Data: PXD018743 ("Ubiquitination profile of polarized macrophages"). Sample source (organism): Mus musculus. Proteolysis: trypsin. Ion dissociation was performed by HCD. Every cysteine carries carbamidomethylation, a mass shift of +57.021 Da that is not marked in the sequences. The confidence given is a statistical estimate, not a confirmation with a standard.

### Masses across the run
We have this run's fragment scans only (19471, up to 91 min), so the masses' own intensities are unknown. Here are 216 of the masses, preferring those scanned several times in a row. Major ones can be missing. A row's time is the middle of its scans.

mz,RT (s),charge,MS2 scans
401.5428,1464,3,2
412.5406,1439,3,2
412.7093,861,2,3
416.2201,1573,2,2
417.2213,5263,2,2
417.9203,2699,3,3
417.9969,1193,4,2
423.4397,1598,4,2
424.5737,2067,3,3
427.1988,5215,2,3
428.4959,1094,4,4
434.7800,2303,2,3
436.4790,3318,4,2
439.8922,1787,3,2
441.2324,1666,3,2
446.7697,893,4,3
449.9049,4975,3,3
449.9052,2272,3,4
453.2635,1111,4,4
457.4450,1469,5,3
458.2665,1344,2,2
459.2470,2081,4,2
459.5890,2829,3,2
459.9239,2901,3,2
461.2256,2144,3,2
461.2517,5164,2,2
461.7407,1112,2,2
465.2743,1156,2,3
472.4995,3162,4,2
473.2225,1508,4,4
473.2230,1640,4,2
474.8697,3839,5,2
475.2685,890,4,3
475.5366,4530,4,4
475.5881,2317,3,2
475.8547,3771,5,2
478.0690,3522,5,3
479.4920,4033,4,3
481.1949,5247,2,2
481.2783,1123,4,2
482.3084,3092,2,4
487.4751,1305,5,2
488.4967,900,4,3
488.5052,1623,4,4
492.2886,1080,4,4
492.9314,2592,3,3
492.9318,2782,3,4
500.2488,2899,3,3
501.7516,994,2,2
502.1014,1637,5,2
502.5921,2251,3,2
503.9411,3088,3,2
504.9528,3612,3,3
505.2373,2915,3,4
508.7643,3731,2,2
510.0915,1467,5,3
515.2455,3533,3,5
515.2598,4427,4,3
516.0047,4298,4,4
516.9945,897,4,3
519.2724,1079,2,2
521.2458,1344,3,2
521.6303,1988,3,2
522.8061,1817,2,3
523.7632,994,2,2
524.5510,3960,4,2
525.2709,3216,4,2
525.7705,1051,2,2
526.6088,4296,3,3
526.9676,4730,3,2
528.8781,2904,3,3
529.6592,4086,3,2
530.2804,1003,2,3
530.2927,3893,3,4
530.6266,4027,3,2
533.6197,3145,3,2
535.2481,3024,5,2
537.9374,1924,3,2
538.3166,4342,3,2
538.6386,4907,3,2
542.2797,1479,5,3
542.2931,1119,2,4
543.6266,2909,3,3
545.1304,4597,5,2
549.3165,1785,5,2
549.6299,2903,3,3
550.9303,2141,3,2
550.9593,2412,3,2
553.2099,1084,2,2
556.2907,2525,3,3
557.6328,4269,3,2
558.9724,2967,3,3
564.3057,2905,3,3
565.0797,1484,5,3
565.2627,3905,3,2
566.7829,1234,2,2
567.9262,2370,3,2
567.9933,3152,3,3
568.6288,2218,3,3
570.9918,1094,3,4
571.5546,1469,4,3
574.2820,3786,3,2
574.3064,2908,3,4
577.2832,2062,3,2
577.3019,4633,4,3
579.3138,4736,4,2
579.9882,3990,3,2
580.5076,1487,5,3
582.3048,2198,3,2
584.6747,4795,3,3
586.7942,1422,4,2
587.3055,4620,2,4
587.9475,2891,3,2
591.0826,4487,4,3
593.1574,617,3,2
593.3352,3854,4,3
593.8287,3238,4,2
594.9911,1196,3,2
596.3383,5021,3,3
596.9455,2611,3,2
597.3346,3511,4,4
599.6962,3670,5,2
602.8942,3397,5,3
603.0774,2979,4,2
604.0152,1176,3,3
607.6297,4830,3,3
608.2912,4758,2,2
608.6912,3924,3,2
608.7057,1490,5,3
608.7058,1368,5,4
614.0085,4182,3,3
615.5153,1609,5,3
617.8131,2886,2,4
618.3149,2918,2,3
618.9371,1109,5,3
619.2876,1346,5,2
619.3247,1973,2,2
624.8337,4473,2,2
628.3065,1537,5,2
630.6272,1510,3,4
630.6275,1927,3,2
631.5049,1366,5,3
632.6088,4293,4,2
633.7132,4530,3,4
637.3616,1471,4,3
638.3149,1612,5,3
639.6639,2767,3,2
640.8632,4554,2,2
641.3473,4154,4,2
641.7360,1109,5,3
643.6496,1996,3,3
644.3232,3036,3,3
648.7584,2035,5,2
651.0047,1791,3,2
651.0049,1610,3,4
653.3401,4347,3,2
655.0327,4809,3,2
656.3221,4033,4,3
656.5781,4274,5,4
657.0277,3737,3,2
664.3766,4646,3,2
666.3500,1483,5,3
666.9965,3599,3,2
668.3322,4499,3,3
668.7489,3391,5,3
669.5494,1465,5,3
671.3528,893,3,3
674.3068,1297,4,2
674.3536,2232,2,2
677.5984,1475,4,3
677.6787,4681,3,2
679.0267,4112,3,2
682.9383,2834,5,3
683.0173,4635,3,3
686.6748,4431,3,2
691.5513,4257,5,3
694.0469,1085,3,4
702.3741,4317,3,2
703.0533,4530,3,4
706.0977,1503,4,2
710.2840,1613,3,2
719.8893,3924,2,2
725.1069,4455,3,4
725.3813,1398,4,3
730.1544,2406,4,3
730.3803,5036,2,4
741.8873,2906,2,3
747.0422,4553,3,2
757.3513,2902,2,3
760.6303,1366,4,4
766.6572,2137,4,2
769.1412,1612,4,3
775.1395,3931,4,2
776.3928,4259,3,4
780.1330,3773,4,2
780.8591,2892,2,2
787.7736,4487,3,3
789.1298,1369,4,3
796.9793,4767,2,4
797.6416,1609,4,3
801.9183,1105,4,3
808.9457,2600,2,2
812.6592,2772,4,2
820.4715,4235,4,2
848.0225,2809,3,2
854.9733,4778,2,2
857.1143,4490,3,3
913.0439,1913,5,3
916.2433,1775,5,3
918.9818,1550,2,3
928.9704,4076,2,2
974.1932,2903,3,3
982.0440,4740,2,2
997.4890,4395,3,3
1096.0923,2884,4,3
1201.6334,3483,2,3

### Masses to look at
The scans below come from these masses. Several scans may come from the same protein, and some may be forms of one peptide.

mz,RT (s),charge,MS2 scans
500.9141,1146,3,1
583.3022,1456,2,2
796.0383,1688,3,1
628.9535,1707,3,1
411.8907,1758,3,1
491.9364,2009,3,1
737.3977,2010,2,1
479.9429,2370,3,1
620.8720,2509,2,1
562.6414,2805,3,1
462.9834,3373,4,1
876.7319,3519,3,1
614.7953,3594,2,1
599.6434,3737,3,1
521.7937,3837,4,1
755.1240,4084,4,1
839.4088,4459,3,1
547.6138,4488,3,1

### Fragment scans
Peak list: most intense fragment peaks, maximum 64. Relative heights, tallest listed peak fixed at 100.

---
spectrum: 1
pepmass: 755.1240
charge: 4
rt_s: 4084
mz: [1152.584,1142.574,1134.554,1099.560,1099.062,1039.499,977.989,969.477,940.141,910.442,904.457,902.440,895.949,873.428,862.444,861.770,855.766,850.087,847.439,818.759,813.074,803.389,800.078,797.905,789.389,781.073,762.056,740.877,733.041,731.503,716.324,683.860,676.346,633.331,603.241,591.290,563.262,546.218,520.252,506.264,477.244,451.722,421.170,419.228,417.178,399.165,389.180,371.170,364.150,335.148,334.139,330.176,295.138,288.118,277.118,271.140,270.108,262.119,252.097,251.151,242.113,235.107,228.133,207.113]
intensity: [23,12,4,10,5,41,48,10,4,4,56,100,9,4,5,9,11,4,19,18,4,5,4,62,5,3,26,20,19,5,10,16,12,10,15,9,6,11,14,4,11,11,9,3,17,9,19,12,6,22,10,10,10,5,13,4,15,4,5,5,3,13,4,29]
Ranking: {"EASFEGISK(gg)FNVNNTILHPEIVECR": "99%"}
From: Xaa-Pro dipeptidase (Pepd, Q11136)
Peak annotations: [(207.113, "internal SF-CO"), (235.107, "internal SF"), (251.151, "internal LH"), (262.119, "internal FN"), (270.108, "b3-H2O+"), (277.118, "internal FE"), (288.118, "b3+"), (330.176, "internal SK(gg)"), (334.139, "internal FEG"), (335.148, "y2+"), (364.150, "internal SFE"), (417.178, "b4-H2O+"), (421.170, "internal SFEG"), (451.722, "y7++"), (477.244, "internal SK(gg)F"), (520.252, "y8++"), (546.218, "b5-H2O+"), (563.262, "y4+"), (591.290, "internal SK(gg)FN"), (603.241, "b6-H2O+"), (633.331, "y10++"), (676.346, "y5+"), (683.860, "y11++"), (716.324, "b7-H2O+"), (733.041, "y17+++"), (740.877, "y12++"), (762.056, "y18+++"), (789.389, "y13-NH3++"), (797.905, "y13++"), (818.759, "y20+++"), (847.439, "y14++"), (861.770, "y21+++"), (895.949, "y15-NH3++"), (902.440, "y7+"), (904.457, "y15++"), (969.477, "y16-NH3++"), (977.989, "y16++"), (1039.499, "y8+"), (1099.062, "y17++"), (1099.560, "y17++ M+1"), (1134.554, "y9-H2O+"), (1142.574, "y18++"), (1152.584, "y9+")]

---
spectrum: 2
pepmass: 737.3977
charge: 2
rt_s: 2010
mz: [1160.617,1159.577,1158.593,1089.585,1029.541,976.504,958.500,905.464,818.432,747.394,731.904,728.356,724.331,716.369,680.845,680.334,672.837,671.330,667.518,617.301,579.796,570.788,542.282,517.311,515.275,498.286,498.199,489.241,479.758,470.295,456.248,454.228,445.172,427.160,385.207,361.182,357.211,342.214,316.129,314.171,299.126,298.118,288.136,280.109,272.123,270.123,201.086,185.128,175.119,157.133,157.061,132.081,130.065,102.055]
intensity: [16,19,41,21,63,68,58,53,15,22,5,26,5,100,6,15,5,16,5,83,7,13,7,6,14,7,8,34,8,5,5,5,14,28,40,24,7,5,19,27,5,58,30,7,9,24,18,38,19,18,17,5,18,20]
Ranking: {"LAEALASATEK(gg)QK": "85%", "LAEALASATEKQK(gg)": "10%"}
Same sequence; the site is what is uncertain.
From: Tudor-interacting repair regulator protein (Nudt16l1, Q8VHN8)
Peak annotations (top candidate): [(102.055, "imm(E)"), (157.133, "a2+"), (185.128, "b2+"), (272.123, "internal AEA"), (314.171, "b3+"), (357.211, "a4+"), (385.207, "b4+"), (470.295, "a5+"), (479.758, "y8-H2O++"), (498.286, "b5+"), (517.311, "y3+"), (680.845, "y12++"), (747.394, "y5+"), (818.432, "y6+"), (905.464, "y7+"), (958.500, "y8-H2O+"), (976.504, "y8+"), (1089.585, "y9+"), (1160.617, "y10+")]

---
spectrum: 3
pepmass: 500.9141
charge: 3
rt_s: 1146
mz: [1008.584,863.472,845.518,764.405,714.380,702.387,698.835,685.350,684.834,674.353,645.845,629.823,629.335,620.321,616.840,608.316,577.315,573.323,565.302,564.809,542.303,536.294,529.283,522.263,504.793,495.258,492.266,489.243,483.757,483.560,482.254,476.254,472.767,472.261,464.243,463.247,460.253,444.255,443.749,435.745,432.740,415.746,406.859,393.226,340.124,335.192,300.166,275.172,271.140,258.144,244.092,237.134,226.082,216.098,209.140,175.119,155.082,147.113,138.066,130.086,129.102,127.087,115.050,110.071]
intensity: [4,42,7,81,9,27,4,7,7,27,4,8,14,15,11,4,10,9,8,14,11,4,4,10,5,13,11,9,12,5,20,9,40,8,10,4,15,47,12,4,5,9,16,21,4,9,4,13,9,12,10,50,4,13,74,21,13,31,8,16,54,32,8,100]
Ranking: {"NEEATK(gg)HLETSK": "99%"}
From: RNA-binding protein FXR2 (Fxr2, Q9WVR4)
Peak annotations: [(110.071, "imm(H)"), (129.102, "y1-H2O+"), (130.086, "y1-NH3+"), (147.113, "y1+"), (216.098, "a2+"), (226.082, "b2-H2O+"), (244.092, "b2+"), (335.192, "y3+"), (464.243, "y4+"), (529.283, "y8++"), (564.809, "y9++"), (577.315, "y5+"), (620.321, "y10-H2O++"), (629.335, "y10++"), (684.834, "y11-H2O++"), (714.380, "y6+")]

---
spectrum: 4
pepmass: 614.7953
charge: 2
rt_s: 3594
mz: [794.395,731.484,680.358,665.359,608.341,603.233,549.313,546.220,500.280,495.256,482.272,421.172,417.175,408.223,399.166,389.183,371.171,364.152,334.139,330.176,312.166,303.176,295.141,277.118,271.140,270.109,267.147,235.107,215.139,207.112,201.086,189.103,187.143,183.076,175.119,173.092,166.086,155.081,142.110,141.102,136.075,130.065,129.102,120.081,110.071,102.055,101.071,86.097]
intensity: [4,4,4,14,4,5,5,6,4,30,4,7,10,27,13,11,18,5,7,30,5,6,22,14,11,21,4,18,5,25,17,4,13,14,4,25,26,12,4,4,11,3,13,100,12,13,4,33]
Ranking: {"EASFEGISK(gg)F": "99%"}
From: Xaa-Pro dipeptidase (Pepd, Q11136)
Peak annotations: [(86.097, "imm(L/I)"), (102.055, "a1+"), (120.081, "imm(F)"), (166.086, "y1+"), (173.092, "a2+"), (183.076, "b2-H2O+"), (201.086, "b2+"), (207.112, "internal SF-CO"), (235.107, "internal SF"), (270.109, "b3-H2O+"), (277.118, "internal FE"), (312.166, "internal SK(gg)-H2O"), (330.176, "internal SK(gg)"), (334.139, "internal FEG"), (364.152, "internal SFE"), (408.223, "y2+"), (417.175, "b4-H2O+"), (421.172, "internal SFEG"), (495.256, "y3+"), (500.280, "internal GISK(gg)"), (546.220, "b5-H2O+"), (603.233, "b6-H2O+"), (608.341, "y4+"), (665.359, "y5+"), (794.395, "y6+")]

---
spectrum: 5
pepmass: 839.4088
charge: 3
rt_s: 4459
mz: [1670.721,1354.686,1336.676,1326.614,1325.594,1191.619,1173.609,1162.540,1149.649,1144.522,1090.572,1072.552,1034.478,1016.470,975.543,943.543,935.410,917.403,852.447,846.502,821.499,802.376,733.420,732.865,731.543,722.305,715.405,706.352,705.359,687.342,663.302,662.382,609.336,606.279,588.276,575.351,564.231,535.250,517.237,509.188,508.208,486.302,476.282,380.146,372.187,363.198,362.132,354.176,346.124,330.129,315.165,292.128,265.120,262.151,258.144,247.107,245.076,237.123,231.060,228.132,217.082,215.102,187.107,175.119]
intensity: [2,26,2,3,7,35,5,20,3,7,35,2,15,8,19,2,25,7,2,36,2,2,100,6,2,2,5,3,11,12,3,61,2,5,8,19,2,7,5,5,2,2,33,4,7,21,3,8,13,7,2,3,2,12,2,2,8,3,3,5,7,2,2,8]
Ranking: {"EK(gg)YAVDDVQYTDEIASVLTSR": "99%"}
From: Xaa-Pro dipeptidase (Pepd, Q11136)
Peak annotations: [(175.119, "y1+"), (187.107, "internal SV"), (215.102, "internal VD"), (217.082, "internal TD"), (228.132, "internal VQ"), (231.060, "internal DD"), (237.123, "internal YT-CO"), (245.076, "internal DE"), (247.107, "internal YT-H2O"), (258.144, "internal ASV"), (262.151, "y2+"), (265.120, "internal YT"), (292.128, "internal QY"), (330.129, "internal VDD"), (346.124, "internal TDE"), (354.176, "b2-H2O+"), (362.132, "internal YTD-H2O"), (363.198, "y3+"), (372.187, "b2+"), (380.146, "internal YTD"), (476.282, "y4+"), (509.188, "internal YTDE"), (517.237, "b3-H2O+"), (535.250, "b3+"), (575.351, "y5+"), (588.276, "b4-H2O+"), (662.382, "y6+"), (663.302, "b10++"), (687.342, "b5-H2O+"), (705.359, "b5+"), (715.405, "y7-H2O+"), (732.865, "y13-H2O++"), (733.420, "y7+"), (802.376, "b6-H2O+"), (846.502, "y8+"), (917.403, "b7-H2O+"), (935.410, "b7+"), (975.543, "y9+"), (1016.470, "b8-H2O+"), (1034.478, "b8+"), (1090.572, "y10+"), (1144.522, "b9-H2O+"), (1162.540, "b9+"), (1173.609, "y11-H2O+"), (1191.619, "y11+"), (1325.594, "b10+"), (1336.676, "y12-H2O+"), (1354.686, "y12+"), (1670.721, "b13+")]

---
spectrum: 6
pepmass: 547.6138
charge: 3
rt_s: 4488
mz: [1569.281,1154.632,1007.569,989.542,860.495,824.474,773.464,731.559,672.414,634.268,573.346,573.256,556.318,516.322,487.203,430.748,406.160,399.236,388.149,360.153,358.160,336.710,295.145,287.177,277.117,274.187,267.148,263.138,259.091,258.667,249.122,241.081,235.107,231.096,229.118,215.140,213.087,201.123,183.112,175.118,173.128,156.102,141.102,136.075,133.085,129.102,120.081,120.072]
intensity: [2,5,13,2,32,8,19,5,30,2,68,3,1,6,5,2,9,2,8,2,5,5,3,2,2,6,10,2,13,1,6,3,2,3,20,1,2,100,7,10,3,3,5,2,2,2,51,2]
Ranking: {"DLEEFFSTVGK(gg)VR": "99%"}
From: RNA-binding protein 39 (Rbm39, Q8VH51)
Peak annotations: [(120.081, "imm(F)"), (175.118, "y1+"), (201.123, "a2+"), (229.118, "b2+"), (231.096, "internal EE-CO"), (235.107, "internal FS"), (241.081, "internal EE-H2O"), (249.122, "internal EF-CO"), (258.667, "y3++"), (259.091, "internal EE"), (267.148, "internal FF-CO"), (274.187, "y2+"), (277.117, "internal EF"), (287.177, "y4++"), (295.145, "internal FF"), (336.710, "y5++"), (358.160, "b3+"), (388.149, "internal EEF-H2O"), (399.236, "internal VGK(gg)"), (406.160, "internal EEF"), (430.748, "y7++"), (487.203, "b4+"), (516.322, "y3+"), (556.318, "y4-NH3+"), (573.346, "y4+"), (634.268, "b5+"), (672.414, "y5+"), (773.464, "y6+"), (860.495, "y7+"), (989.542, "y8-H2O+"), (1007.569, "y8+"), (1154.632, "y9+")]

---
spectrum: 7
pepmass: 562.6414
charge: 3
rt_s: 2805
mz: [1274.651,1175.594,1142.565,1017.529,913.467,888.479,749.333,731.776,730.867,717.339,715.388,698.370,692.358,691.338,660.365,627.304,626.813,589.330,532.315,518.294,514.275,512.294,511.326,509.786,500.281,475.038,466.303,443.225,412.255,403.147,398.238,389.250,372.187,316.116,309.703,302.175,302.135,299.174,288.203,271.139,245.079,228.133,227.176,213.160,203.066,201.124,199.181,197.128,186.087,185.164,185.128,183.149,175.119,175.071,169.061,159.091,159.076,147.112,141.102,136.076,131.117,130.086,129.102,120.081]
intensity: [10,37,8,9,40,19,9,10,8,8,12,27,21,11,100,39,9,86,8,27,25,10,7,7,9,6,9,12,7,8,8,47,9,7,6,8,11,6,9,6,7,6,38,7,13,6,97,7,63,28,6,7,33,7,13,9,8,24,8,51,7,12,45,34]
Ranking: {"LLGQVSAEDLAAEK(gg)K": "99%"}
From: Biliverdin reductase A (Blvra, Q9CY64)
Peak annotations: [(129.102, "y1-H2O+"), (130.086, "y1-NH3+"), (147.112, "y1+"), (159.076, "internal SA"), (185.128, "internal LA"), (186.087, "internal GQ"), (199.181, "a2+"), (227.176, "b2+"), (228.133, "internal QV"), (245.079, "internal ED"), (299.174, "internal LGQ"), (316.116, "internal AED"), (372.187, "internal EK(gg)"), (389.250, "y2+"), (398.238, "internal LGQV"), (403.147, "internal SAED"), (412.255, "b4+"), (443.225, "internal AEK(gg)"), (500.281, "y3-H2O+"), (511.326, "b5+"), (518.294, "y3+"), (589.330, "y4+"), (660.365, "y5+"), (888.479, "y7+"), (913.467, "b9+"), (1017.529, "y8+"), (1175.594, "y10+"), (1274.651, "y11+")]

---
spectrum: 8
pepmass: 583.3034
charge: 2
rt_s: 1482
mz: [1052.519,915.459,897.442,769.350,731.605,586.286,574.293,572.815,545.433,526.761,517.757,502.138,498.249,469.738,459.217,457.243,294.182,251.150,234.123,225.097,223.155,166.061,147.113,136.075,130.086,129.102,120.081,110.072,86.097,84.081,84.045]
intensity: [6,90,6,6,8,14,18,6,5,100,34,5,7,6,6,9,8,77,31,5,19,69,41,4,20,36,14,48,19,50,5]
Ranking: {"IHSK(gg)EYFK": "99%"}
From: Xaa-Pro dipeptidase (Pepd, Q11136)
Peak annotations: [(84.045, "imm(E-H2O)"), (84.081, "imm(K-NH3)"), (86.097, "imm(L/I)"), (110.072, "imm(H)"), (120.081, "imm(F)"), (129.102, "y1-H2O+"), (130.086, "y1-NH3+"), (136.075, "imm(Y)"), (147.113, "y1+"), (223.155, "a2+"), (225.097, "internal HS"), (251.150, "b2+"), (294.182, "y2+"), (457.243, "y3+"), (459.217, "internal SK(gg)E"), (517.757, "y7-H2O++"), (526.761, "y7++"), (574.293, "precursor-H2O++"), (586.286, "y4+"), (897.442, "y6-H2O+"), (915.459, "y6+"), (1052.519, "y7+")]

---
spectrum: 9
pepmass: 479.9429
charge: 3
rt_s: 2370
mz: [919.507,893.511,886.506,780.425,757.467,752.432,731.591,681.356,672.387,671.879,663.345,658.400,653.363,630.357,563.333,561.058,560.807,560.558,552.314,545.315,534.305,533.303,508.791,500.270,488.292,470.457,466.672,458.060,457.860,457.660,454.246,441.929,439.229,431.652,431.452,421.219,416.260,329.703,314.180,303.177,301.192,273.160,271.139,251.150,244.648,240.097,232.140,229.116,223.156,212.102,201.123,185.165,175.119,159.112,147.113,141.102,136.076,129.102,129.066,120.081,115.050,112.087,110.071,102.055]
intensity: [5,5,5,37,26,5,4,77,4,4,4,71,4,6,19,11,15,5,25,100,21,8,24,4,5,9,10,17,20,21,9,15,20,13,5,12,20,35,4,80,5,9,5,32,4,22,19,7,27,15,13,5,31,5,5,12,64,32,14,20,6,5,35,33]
Ranking: {"HITSLEVIK(gg)AGR": "99%"}
From: Platelet factor 4 (Pf4, Q9Z126)
Peak annotations: [(102.055, "imm(E)"), (110.071, "imm(H)"), (112.087, "imm(R-NH3)"), (129.066, "internal AG"), (175.119, "y1+"), (201.123, "internal SL"), (223.156, "a2+"), (229.116, "internal EV"), (232.140, "y2+"), (251.150, "b2+"), (273.160, "y4++"), (303.177, "y3+"), (314.180, "internal K(gg)A"), (329.703, "y5++"), (421.219, "b4-H2O+"), (439.229, "b4+"), (534.305, "b5-H2O+"), (545.315, "y4+"), (552.314, "b5+"), (653.363, "a6+"), (658.400, "y5+"), (663.345, "b6-H2O+"), (681.356, "b6+"), (752.432, "a7+"), (757.467, "y6+"), (780.425, "b7+"), (886.506, "y7+"), (893.511, "b8+")]

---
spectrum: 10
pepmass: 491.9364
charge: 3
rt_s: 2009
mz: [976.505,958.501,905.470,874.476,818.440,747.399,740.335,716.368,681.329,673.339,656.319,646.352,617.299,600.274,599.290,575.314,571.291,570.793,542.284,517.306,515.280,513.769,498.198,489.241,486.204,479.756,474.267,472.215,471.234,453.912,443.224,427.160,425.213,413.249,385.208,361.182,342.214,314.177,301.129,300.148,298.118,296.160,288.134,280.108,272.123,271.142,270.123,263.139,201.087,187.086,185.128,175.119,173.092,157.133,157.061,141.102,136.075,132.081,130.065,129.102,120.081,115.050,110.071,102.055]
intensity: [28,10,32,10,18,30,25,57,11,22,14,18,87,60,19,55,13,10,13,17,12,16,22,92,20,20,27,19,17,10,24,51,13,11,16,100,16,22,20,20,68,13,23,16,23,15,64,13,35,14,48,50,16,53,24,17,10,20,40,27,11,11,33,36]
The same neutral mass as scan 2, in a different charge state and at about the same time. Recurring here: scan 2's b2+, b4+, y3+, y5+, y6+, y7+ and y8+.
Ranking: {"LAEALASATEK(gg)QK": "95%"}
From: Tudor-interacting repair regulator protein (Nudt16l1, Q8VHN8)
Peak annotations: [(102.055, "imm(E)"), (129.102, "y1-H2O+"), (157.133, "a2+"), (185.128, "b2+"), (296.160, "b3-H2O+"), (385.208, "b4+"), (479.756, "y8-H2O++"), (517.306, "y3+"), (646.352, "y4+"), (747.399, "y5+"), (818.440, "y6+"), (905.470, "y7+"), (958.501, "y8-H2O+"), (976.505, "y8+")]

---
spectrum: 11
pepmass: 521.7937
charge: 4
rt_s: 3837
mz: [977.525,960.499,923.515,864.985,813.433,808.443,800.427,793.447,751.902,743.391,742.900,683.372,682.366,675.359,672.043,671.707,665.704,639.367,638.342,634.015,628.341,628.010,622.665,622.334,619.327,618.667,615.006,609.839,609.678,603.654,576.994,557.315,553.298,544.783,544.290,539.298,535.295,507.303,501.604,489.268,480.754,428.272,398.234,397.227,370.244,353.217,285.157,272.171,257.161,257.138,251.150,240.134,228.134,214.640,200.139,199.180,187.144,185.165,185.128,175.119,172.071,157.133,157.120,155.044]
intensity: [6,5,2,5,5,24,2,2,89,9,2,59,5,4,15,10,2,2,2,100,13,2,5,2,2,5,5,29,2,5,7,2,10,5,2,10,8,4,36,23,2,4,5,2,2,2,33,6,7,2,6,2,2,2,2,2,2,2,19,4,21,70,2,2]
Ranking: {"ALGNLLHFLQPSHVERPR": "99%"}
From: HEAT repeat-containing protein 6 (Heatr6, Q6P1G0)
Peak annotations: [(157.133, "a2+"), (172.071, "internal GN"), (175.119, "y1+"), (185.128, "b2+"), (200.139, "internal NL-CO"), (214.640, "y3++"), (228.134, "internal NL"), (251.150, "internal LH"), (272.171, "y2+"), (285.157, "internal LGN"), (397.227, "y6++"), (428.272, "y3+"), (480.754, "y8-NH3++"), (489.268, "y8++"), (501.604, "y12+++"), (539.298, "y13+++"), (544.290, "y9-H2O++"), (544.783, "y9-NH3++"), (553.298, "y9++"), (557.315, "y4+"), (576.994, "y14+++"), (609.839, "y10++"), (615.006, "y15+++"), (634.015, "y16+++"), (671.707, "y17+++"), (672.043, "y17+++ M+1"), (683.372, "y11++"), (742.900, "y12-H2O++"), (743.391, "y12-NH3++"), (751.902, "y12++"), (793.447, "y6+"), (808.443, "y13++"), (864.985, "y14++"), (960.499, "y8-NH3+"), (977.525, "y8+")]

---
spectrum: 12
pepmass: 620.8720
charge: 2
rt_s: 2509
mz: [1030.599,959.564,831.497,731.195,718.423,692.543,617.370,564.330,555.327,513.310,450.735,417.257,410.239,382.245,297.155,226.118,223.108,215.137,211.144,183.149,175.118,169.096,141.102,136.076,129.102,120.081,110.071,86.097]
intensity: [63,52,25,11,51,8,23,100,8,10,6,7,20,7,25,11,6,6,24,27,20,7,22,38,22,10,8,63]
Ranking: {"LPAGALTSIK(gg)R": "99%"}
From: Patatin-like phospholipase domain-containing protein 7 (Pnpla7, A2AJ88)
Peak annotations: [(86.097, "imm(L/I)"), (141.102, "internal PA-CO"), (169.096, "internal PA"), (175.118, "y1+"), (183.149, "a2+"), (211.144, "b2+"), (215.137, "internal LT"), (226.118, "internal PAG"), (297.155, "internal PAGA"), (382.245, "a5+"), (410.239, "b5+"), (417.257, "y2+"), (513.310, "y3-NH3+"), (555.327, "y10-H2O++"), (564.330, "y10++"), (617.370, "y4+"), (718.423, "y5+"), (831.497, "y6+"), (959.564, "y8+"), (1030.599, "y9+")]

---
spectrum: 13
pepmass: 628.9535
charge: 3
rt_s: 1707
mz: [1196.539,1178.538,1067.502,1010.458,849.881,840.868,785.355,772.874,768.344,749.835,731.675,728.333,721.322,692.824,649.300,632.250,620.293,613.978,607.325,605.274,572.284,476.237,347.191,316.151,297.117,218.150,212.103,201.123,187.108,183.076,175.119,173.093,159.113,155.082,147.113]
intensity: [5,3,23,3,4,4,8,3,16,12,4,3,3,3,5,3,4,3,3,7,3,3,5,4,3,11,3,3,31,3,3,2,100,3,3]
Ranking: {"SVEAGGSTEGK(gg)YEEEAK": "99%"}
From: Solute carrier family 23 member 2 (Slc23a2, Q9EPR4)
Peak annotations: [(147.113, "y1+"), (159.113, "a2+"), (187.108, "b2+"), (201.123, "y2-NH3+"), (218.150, "y2+"), (316.151, "b3+"), (347.191, "y3+"), (476.237, "y4+"), (605.274, "y5+"), (649.300, "y10++"), (692.824, "y11++"), (721.322, "y12++"), (749.835, "y13++"), (768.344, "y6+"), (785.355, "y14++"), (840.868, "y15-H2O++"), (849.881, "y15++"), (1067.502, "y8+"), (1178.538, "y9-H2O+"), (1196.539, "y9+")]

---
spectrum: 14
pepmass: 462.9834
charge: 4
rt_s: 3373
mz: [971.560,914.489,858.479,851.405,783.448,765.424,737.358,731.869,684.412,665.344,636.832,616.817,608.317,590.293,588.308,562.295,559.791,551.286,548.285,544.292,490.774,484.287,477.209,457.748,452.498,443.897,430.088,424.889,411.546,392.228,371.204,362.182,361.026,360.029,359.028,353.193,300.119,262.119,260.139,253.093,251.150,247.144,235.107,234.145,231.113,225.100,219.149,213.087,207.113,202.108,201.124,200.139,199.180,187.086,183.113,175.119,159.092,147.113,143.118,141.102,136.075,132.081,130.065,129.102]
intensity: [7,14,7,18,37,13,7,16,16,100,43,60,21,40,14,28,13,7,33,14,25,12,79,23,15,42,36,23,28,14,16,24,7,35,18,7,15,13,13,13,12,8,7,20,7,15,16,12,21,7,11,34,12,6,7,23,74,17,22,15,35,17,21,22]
Ranking: {"LPDSYATWMGK(gg)IHSK via the M+1 peak": "99%"}
From: Xaa-Pro dipeptidase (Pepd, Q11136)
Peak annotations: [(129.102, "y1-H2O+"), (136.075, "imm(Y)"), (147.113, "y1+"), (159.092, "imm(W)"), (234.145, "y2+"), (300.119, "internal PDS"), (353.193, "y3-H2O+"), (371.204, "y3+"), (392.228, "y6++"), (424.889, "y10+++"), (457.748, "y7++"), (484.287, "y4+"), (544.292, "internal MGK(gg)I"), (636.832, "y10++"), (783.448, "y6+"), (851.405, "b14++"), (914.489, "y7+")]

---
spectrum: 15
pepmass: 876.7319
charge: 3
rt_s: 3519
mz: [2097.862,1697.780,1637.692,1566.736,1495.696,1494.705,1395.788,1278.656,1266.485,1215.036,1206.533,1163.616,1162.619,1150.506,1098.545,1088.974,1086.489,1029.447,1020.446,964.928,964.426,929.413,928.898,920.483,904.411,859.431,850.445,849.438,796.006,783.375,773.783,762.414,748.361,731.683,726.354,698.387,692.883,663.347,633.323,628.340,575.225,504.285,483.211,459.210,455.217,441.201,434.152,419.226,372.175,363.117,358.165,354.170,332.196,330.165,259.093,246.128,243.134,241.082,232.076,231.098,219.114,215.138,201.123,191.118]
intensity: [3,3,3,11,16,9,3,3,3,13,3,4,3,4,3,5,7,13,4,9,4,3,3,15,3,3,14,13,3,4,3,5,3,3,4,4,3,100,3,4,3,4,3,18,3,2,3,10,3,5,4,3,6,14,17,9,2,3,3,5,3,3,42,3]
Ranking: {"TVEEIEACMAGCDK(gg)ASVPFSGQK": "99%"}
From: Xaa-Pro dipeptidase (Pepd, Q11136)
Peak annotations: [(201.123, "b2+"), (215.138, "internal EI-CO"), (231.098, "internal EE-CO"), (232.076, "internal AC"), (241.082, "internal EE-H2O"), (243.134, "internal EI"), (259.093, "internal EE"), (330.165, "b3+"), (332.196, "y3+"), (363.117, "internal ACM"), (372.175, "internal EEI"), (419.226, "y4+"), (434.152, "internal ACMA"), (441.201, "b4-H2O+"), (459.210, "b4+"), (575.225, "internal GCDK(gg)"), (663.347, "y6+"), (762.414, "y7+"), (783.375, "y14++"), (849.438, "y8+"), (850.445, "y8+ M+1"), (920.483, "y9+"), (928.898, "y16++"), (964.426, "y17++"), (964.928, "y17++ M+1"), (1020.446, "y18-NH3++"), (1162.619, "y10+"), (1163.616, "y10+ M+1"), (1494.705, "y13+"), (1495.696, "y13+ M+1")]

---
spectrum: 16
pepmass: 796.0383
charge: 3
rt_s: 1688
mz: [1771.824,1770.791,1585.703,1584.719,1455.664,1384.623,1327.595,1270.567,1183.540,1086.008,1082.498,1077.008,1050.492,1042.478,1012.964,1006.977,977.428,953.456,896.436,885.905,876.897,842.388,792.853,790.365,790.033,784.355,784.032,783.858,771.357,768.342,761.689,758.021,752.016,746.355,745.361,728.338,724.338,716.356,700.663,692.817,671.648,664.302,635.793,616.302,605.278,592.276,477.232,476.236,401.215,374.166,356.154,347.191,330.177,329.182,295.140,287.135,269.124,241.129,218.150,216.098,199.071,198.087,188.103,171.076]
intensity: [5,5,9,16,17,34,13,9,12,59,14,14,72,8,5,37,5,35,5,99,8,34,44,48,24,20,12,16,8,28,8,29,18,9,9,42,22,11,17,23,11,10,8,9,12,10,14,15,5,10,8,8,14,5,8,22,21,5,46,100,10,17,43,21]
Relative to scan 13, the neutral mass is about 501.25 Da heavier. Shared peaks include that scan's y2+, y3+, y4+, y5+ and y6+.
Ranking: {"NTASK(gg)SVEAGGSTEGKYEEEAK": "99%"}
From: Solute carrier family 23 member 2 (Slc23a2, Q9EPR4)
Peak annotations: [(188.103, "a2+"), (198.087, "b2-H2O+"), (199.071, "b2-NH3+"), (216.098, "b2+"), (218.150, "y2+"), (269.124, "b3-H2O+"), (287.135, "b3+"), (329.182, "y3-H2O+"), (330.177, "internal SK(gg)"), (347.191, "y3+"), (356.154, "b4-H2O+"), (374.166, "b4+"), (401.215, "internal ASK(gg)"), (476.236, "y4+"), (477.232, "y8++"), (592.276, "y10++"), (605.278, "y5+"), (616.302, "b5+"), (635.793, "y11++"), (664.302, "y12++"), (692.817, "y13++"), (700.663, "y19+++"), (724.338, "y20+++"), (728.338, "y14++"), (758.021, "y21+++"), (768.342, "y6+"), (783.858, "y15-H2O++"), (784.355, "y15-H2O++ M+1"), (790.033, "precursor-H2O+++"), (790.365, "precursor-NH3+++"), (792.853, "y15++"), (842.388, "y16++"), (876.897, "y17-H2O++"), (885.905, "y17++"), (896.436, "y7+"), (953.456, "y8+"), (1006.977, "y18++"), (1042.478, "b10-NH3+"), (1050.492, "y19++"), (1077.008, "y20-H2O++"), (1082.498, "y9+"), (1086.008, "y20++"), (1183.540, "y10+"), (1270.567, "y11+"), (1327.595, "y12+"), (1384.623, "y13+"), (1455.664, "y14+"), (1584.719, "y15+"), (1770.791, "y17+")]

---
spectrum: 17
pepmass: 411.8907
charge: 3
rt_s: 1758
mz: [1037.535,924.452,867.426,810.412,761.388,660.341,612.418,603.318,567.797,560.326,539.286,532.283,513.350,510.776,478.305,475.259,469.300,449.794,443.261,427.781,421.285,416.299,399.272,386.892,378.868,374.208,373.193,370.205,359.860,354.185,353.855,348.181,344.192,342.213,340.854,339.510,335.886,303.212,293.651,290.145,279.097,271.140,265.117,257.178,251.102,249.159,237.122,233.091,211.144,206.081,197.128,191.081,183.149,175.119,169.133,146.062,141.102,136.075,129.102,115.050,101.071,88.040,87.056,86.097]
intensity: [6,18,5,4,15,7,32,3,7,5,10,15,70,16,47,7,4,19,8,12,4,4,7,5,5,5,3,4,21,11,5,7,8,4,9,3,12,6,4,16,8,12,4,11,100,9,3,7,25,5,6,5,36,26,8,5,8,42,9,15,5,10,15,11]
Ranking: {"VPLYTQK(gg)DR": "99%"}
From: Tudor-interacting repair regulator protein (Nudt16l1, Q8VHN8)
Peak annotations: [(86.097, "imm(L/I)"), (88.040, "imm(D)"), (101.071, "imm(Q)"), (136.075, "imm(Y)"), (169.133, "a2+"), (175.119, "y1+"), (197.128, "b2+"), (290.145, "y2+"), (374.208, "internal PLY"), (378.868, "y8+++"), (532.283, "y3+"), (567.797, "y8++"), (660.341, "y4+"), (761.388, "y5+"), (924.452, "y6+"), (1037.535, "y7+")]

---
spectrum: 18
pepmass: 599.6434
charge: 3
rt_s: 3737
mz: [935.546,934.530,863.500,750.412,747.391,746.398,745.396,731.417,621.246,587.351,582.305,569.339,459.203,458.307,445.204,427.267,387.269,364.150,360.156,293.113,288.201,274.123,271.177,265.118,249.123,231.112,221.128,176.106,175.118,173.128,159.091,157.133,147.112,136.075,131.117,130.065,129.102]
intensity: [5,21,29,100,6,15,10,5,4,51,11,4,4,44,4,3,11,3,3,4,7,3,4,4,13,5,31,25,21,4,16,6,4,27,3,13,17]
Ranking: {"FTEDQK(gg)AIYEAVLR": "99%"}
From: Xaa-Pro dipeptidase (Pepd, Q11136)
Peak annotations: [(136.075, "imm(Y)"), (175.118, "y1+"), (221.128, "a2+"), (231.112, "b2-H2O+"), (249.123, "b2+"), (265.118, "internal YE-CO"), (271.177, "y2-NH3+"), (288.201, "y2+"), (293.113, "internal YE"), (360.156, "b3-H2O+"), (364.150, "internal YEA"), (387.269, "y3+"), (427.267, "internal K(gg)AI"), (458.307, "y4+"), (459.203, "b7-NH3++"), (569.339, "y5-H2O+"), (587.351, "y5+"), (621.246, "b5+"), (750.412, "y6+"), (863.500, "y7+"), (934.530, "y8+")]

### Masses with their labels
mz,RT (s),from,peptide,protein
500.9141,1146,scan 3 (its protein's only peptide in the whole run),NEEATK(gg)HLETSK,Fxr2 (rests on one peptide)
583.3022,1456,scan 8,IHSK(gg)EYFK,Pepd
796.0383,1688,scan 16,NTASK(gg)SVEAGGSTEGKYEEEAK,Slc23a2
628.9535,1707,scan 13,SVEAGGSTEGK(gg)YEEEAK,Slc23a2
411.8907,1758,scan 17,VPLYTQK(gg)DR,Nudt16l1
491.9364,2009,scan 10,LAEALASATEK(gg)QK,Nudt16l1
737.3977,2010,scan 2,LAEALASATEK(gg)QK (site uncertain),Nudt16l1
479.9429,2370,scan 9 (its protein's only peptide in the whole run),HITSLEVIK(gg)AGR,Pf4 (rests on one peptide)
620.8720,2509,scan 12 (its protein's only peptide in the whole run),LPAGALTSIK(gg)R,Pnpla7 (rests on one peptide)
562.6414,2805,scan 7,LLGQVSAEDLAAEK(gg)K,Blvra
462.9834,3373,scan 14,LPDSYATWMGK(gg)IHSK via the M+1 peak,Pepd
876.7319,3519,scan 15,TVEEIEACMAGCDK(gg)ASVPFSGQK,Pepd
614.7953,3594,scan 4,EASFEGISK(gg)F,Pepd
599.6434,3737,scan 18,FTEDQK(gg)AIYEAVLR,Pepd
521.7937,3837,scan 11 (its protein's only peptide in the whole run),ALGNLLHFLQPSHVERPR,Heatr6 (rests on one peptide)
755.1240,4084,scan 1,EASFEGISK(gg)FNVNNTILHPEIVECR,Pepd
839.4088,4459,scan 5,EK(gg)YAVDDVQYTDEIASVLTSR,Pepd
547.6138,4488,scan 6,DLEEFFSTVGK(gg)VR,Rbm39

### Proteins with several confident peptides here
- Scans 1, 4, 5, 8, 14, 15 and 18: 7 peptides of Xaa-Pro dipeptidase (Pepd, Q11136). These scans cover residues 100-139, 160-184, 298-311 and 471-493 of its 493 residues.
- Scans 2, 10 and 17: 2 peptides of Tudor-interacting repair regulator protein (Nudt16l1, Q8VHN8). These scans cover residues 145-153 and 188-200 of its 211 residues.
- Scans 13 and 16: 2 peptides of Solute carrier family 23 member 2 (Slc23a2, Q9EPR4). These scans cover residues 7-28 of its 648 residues.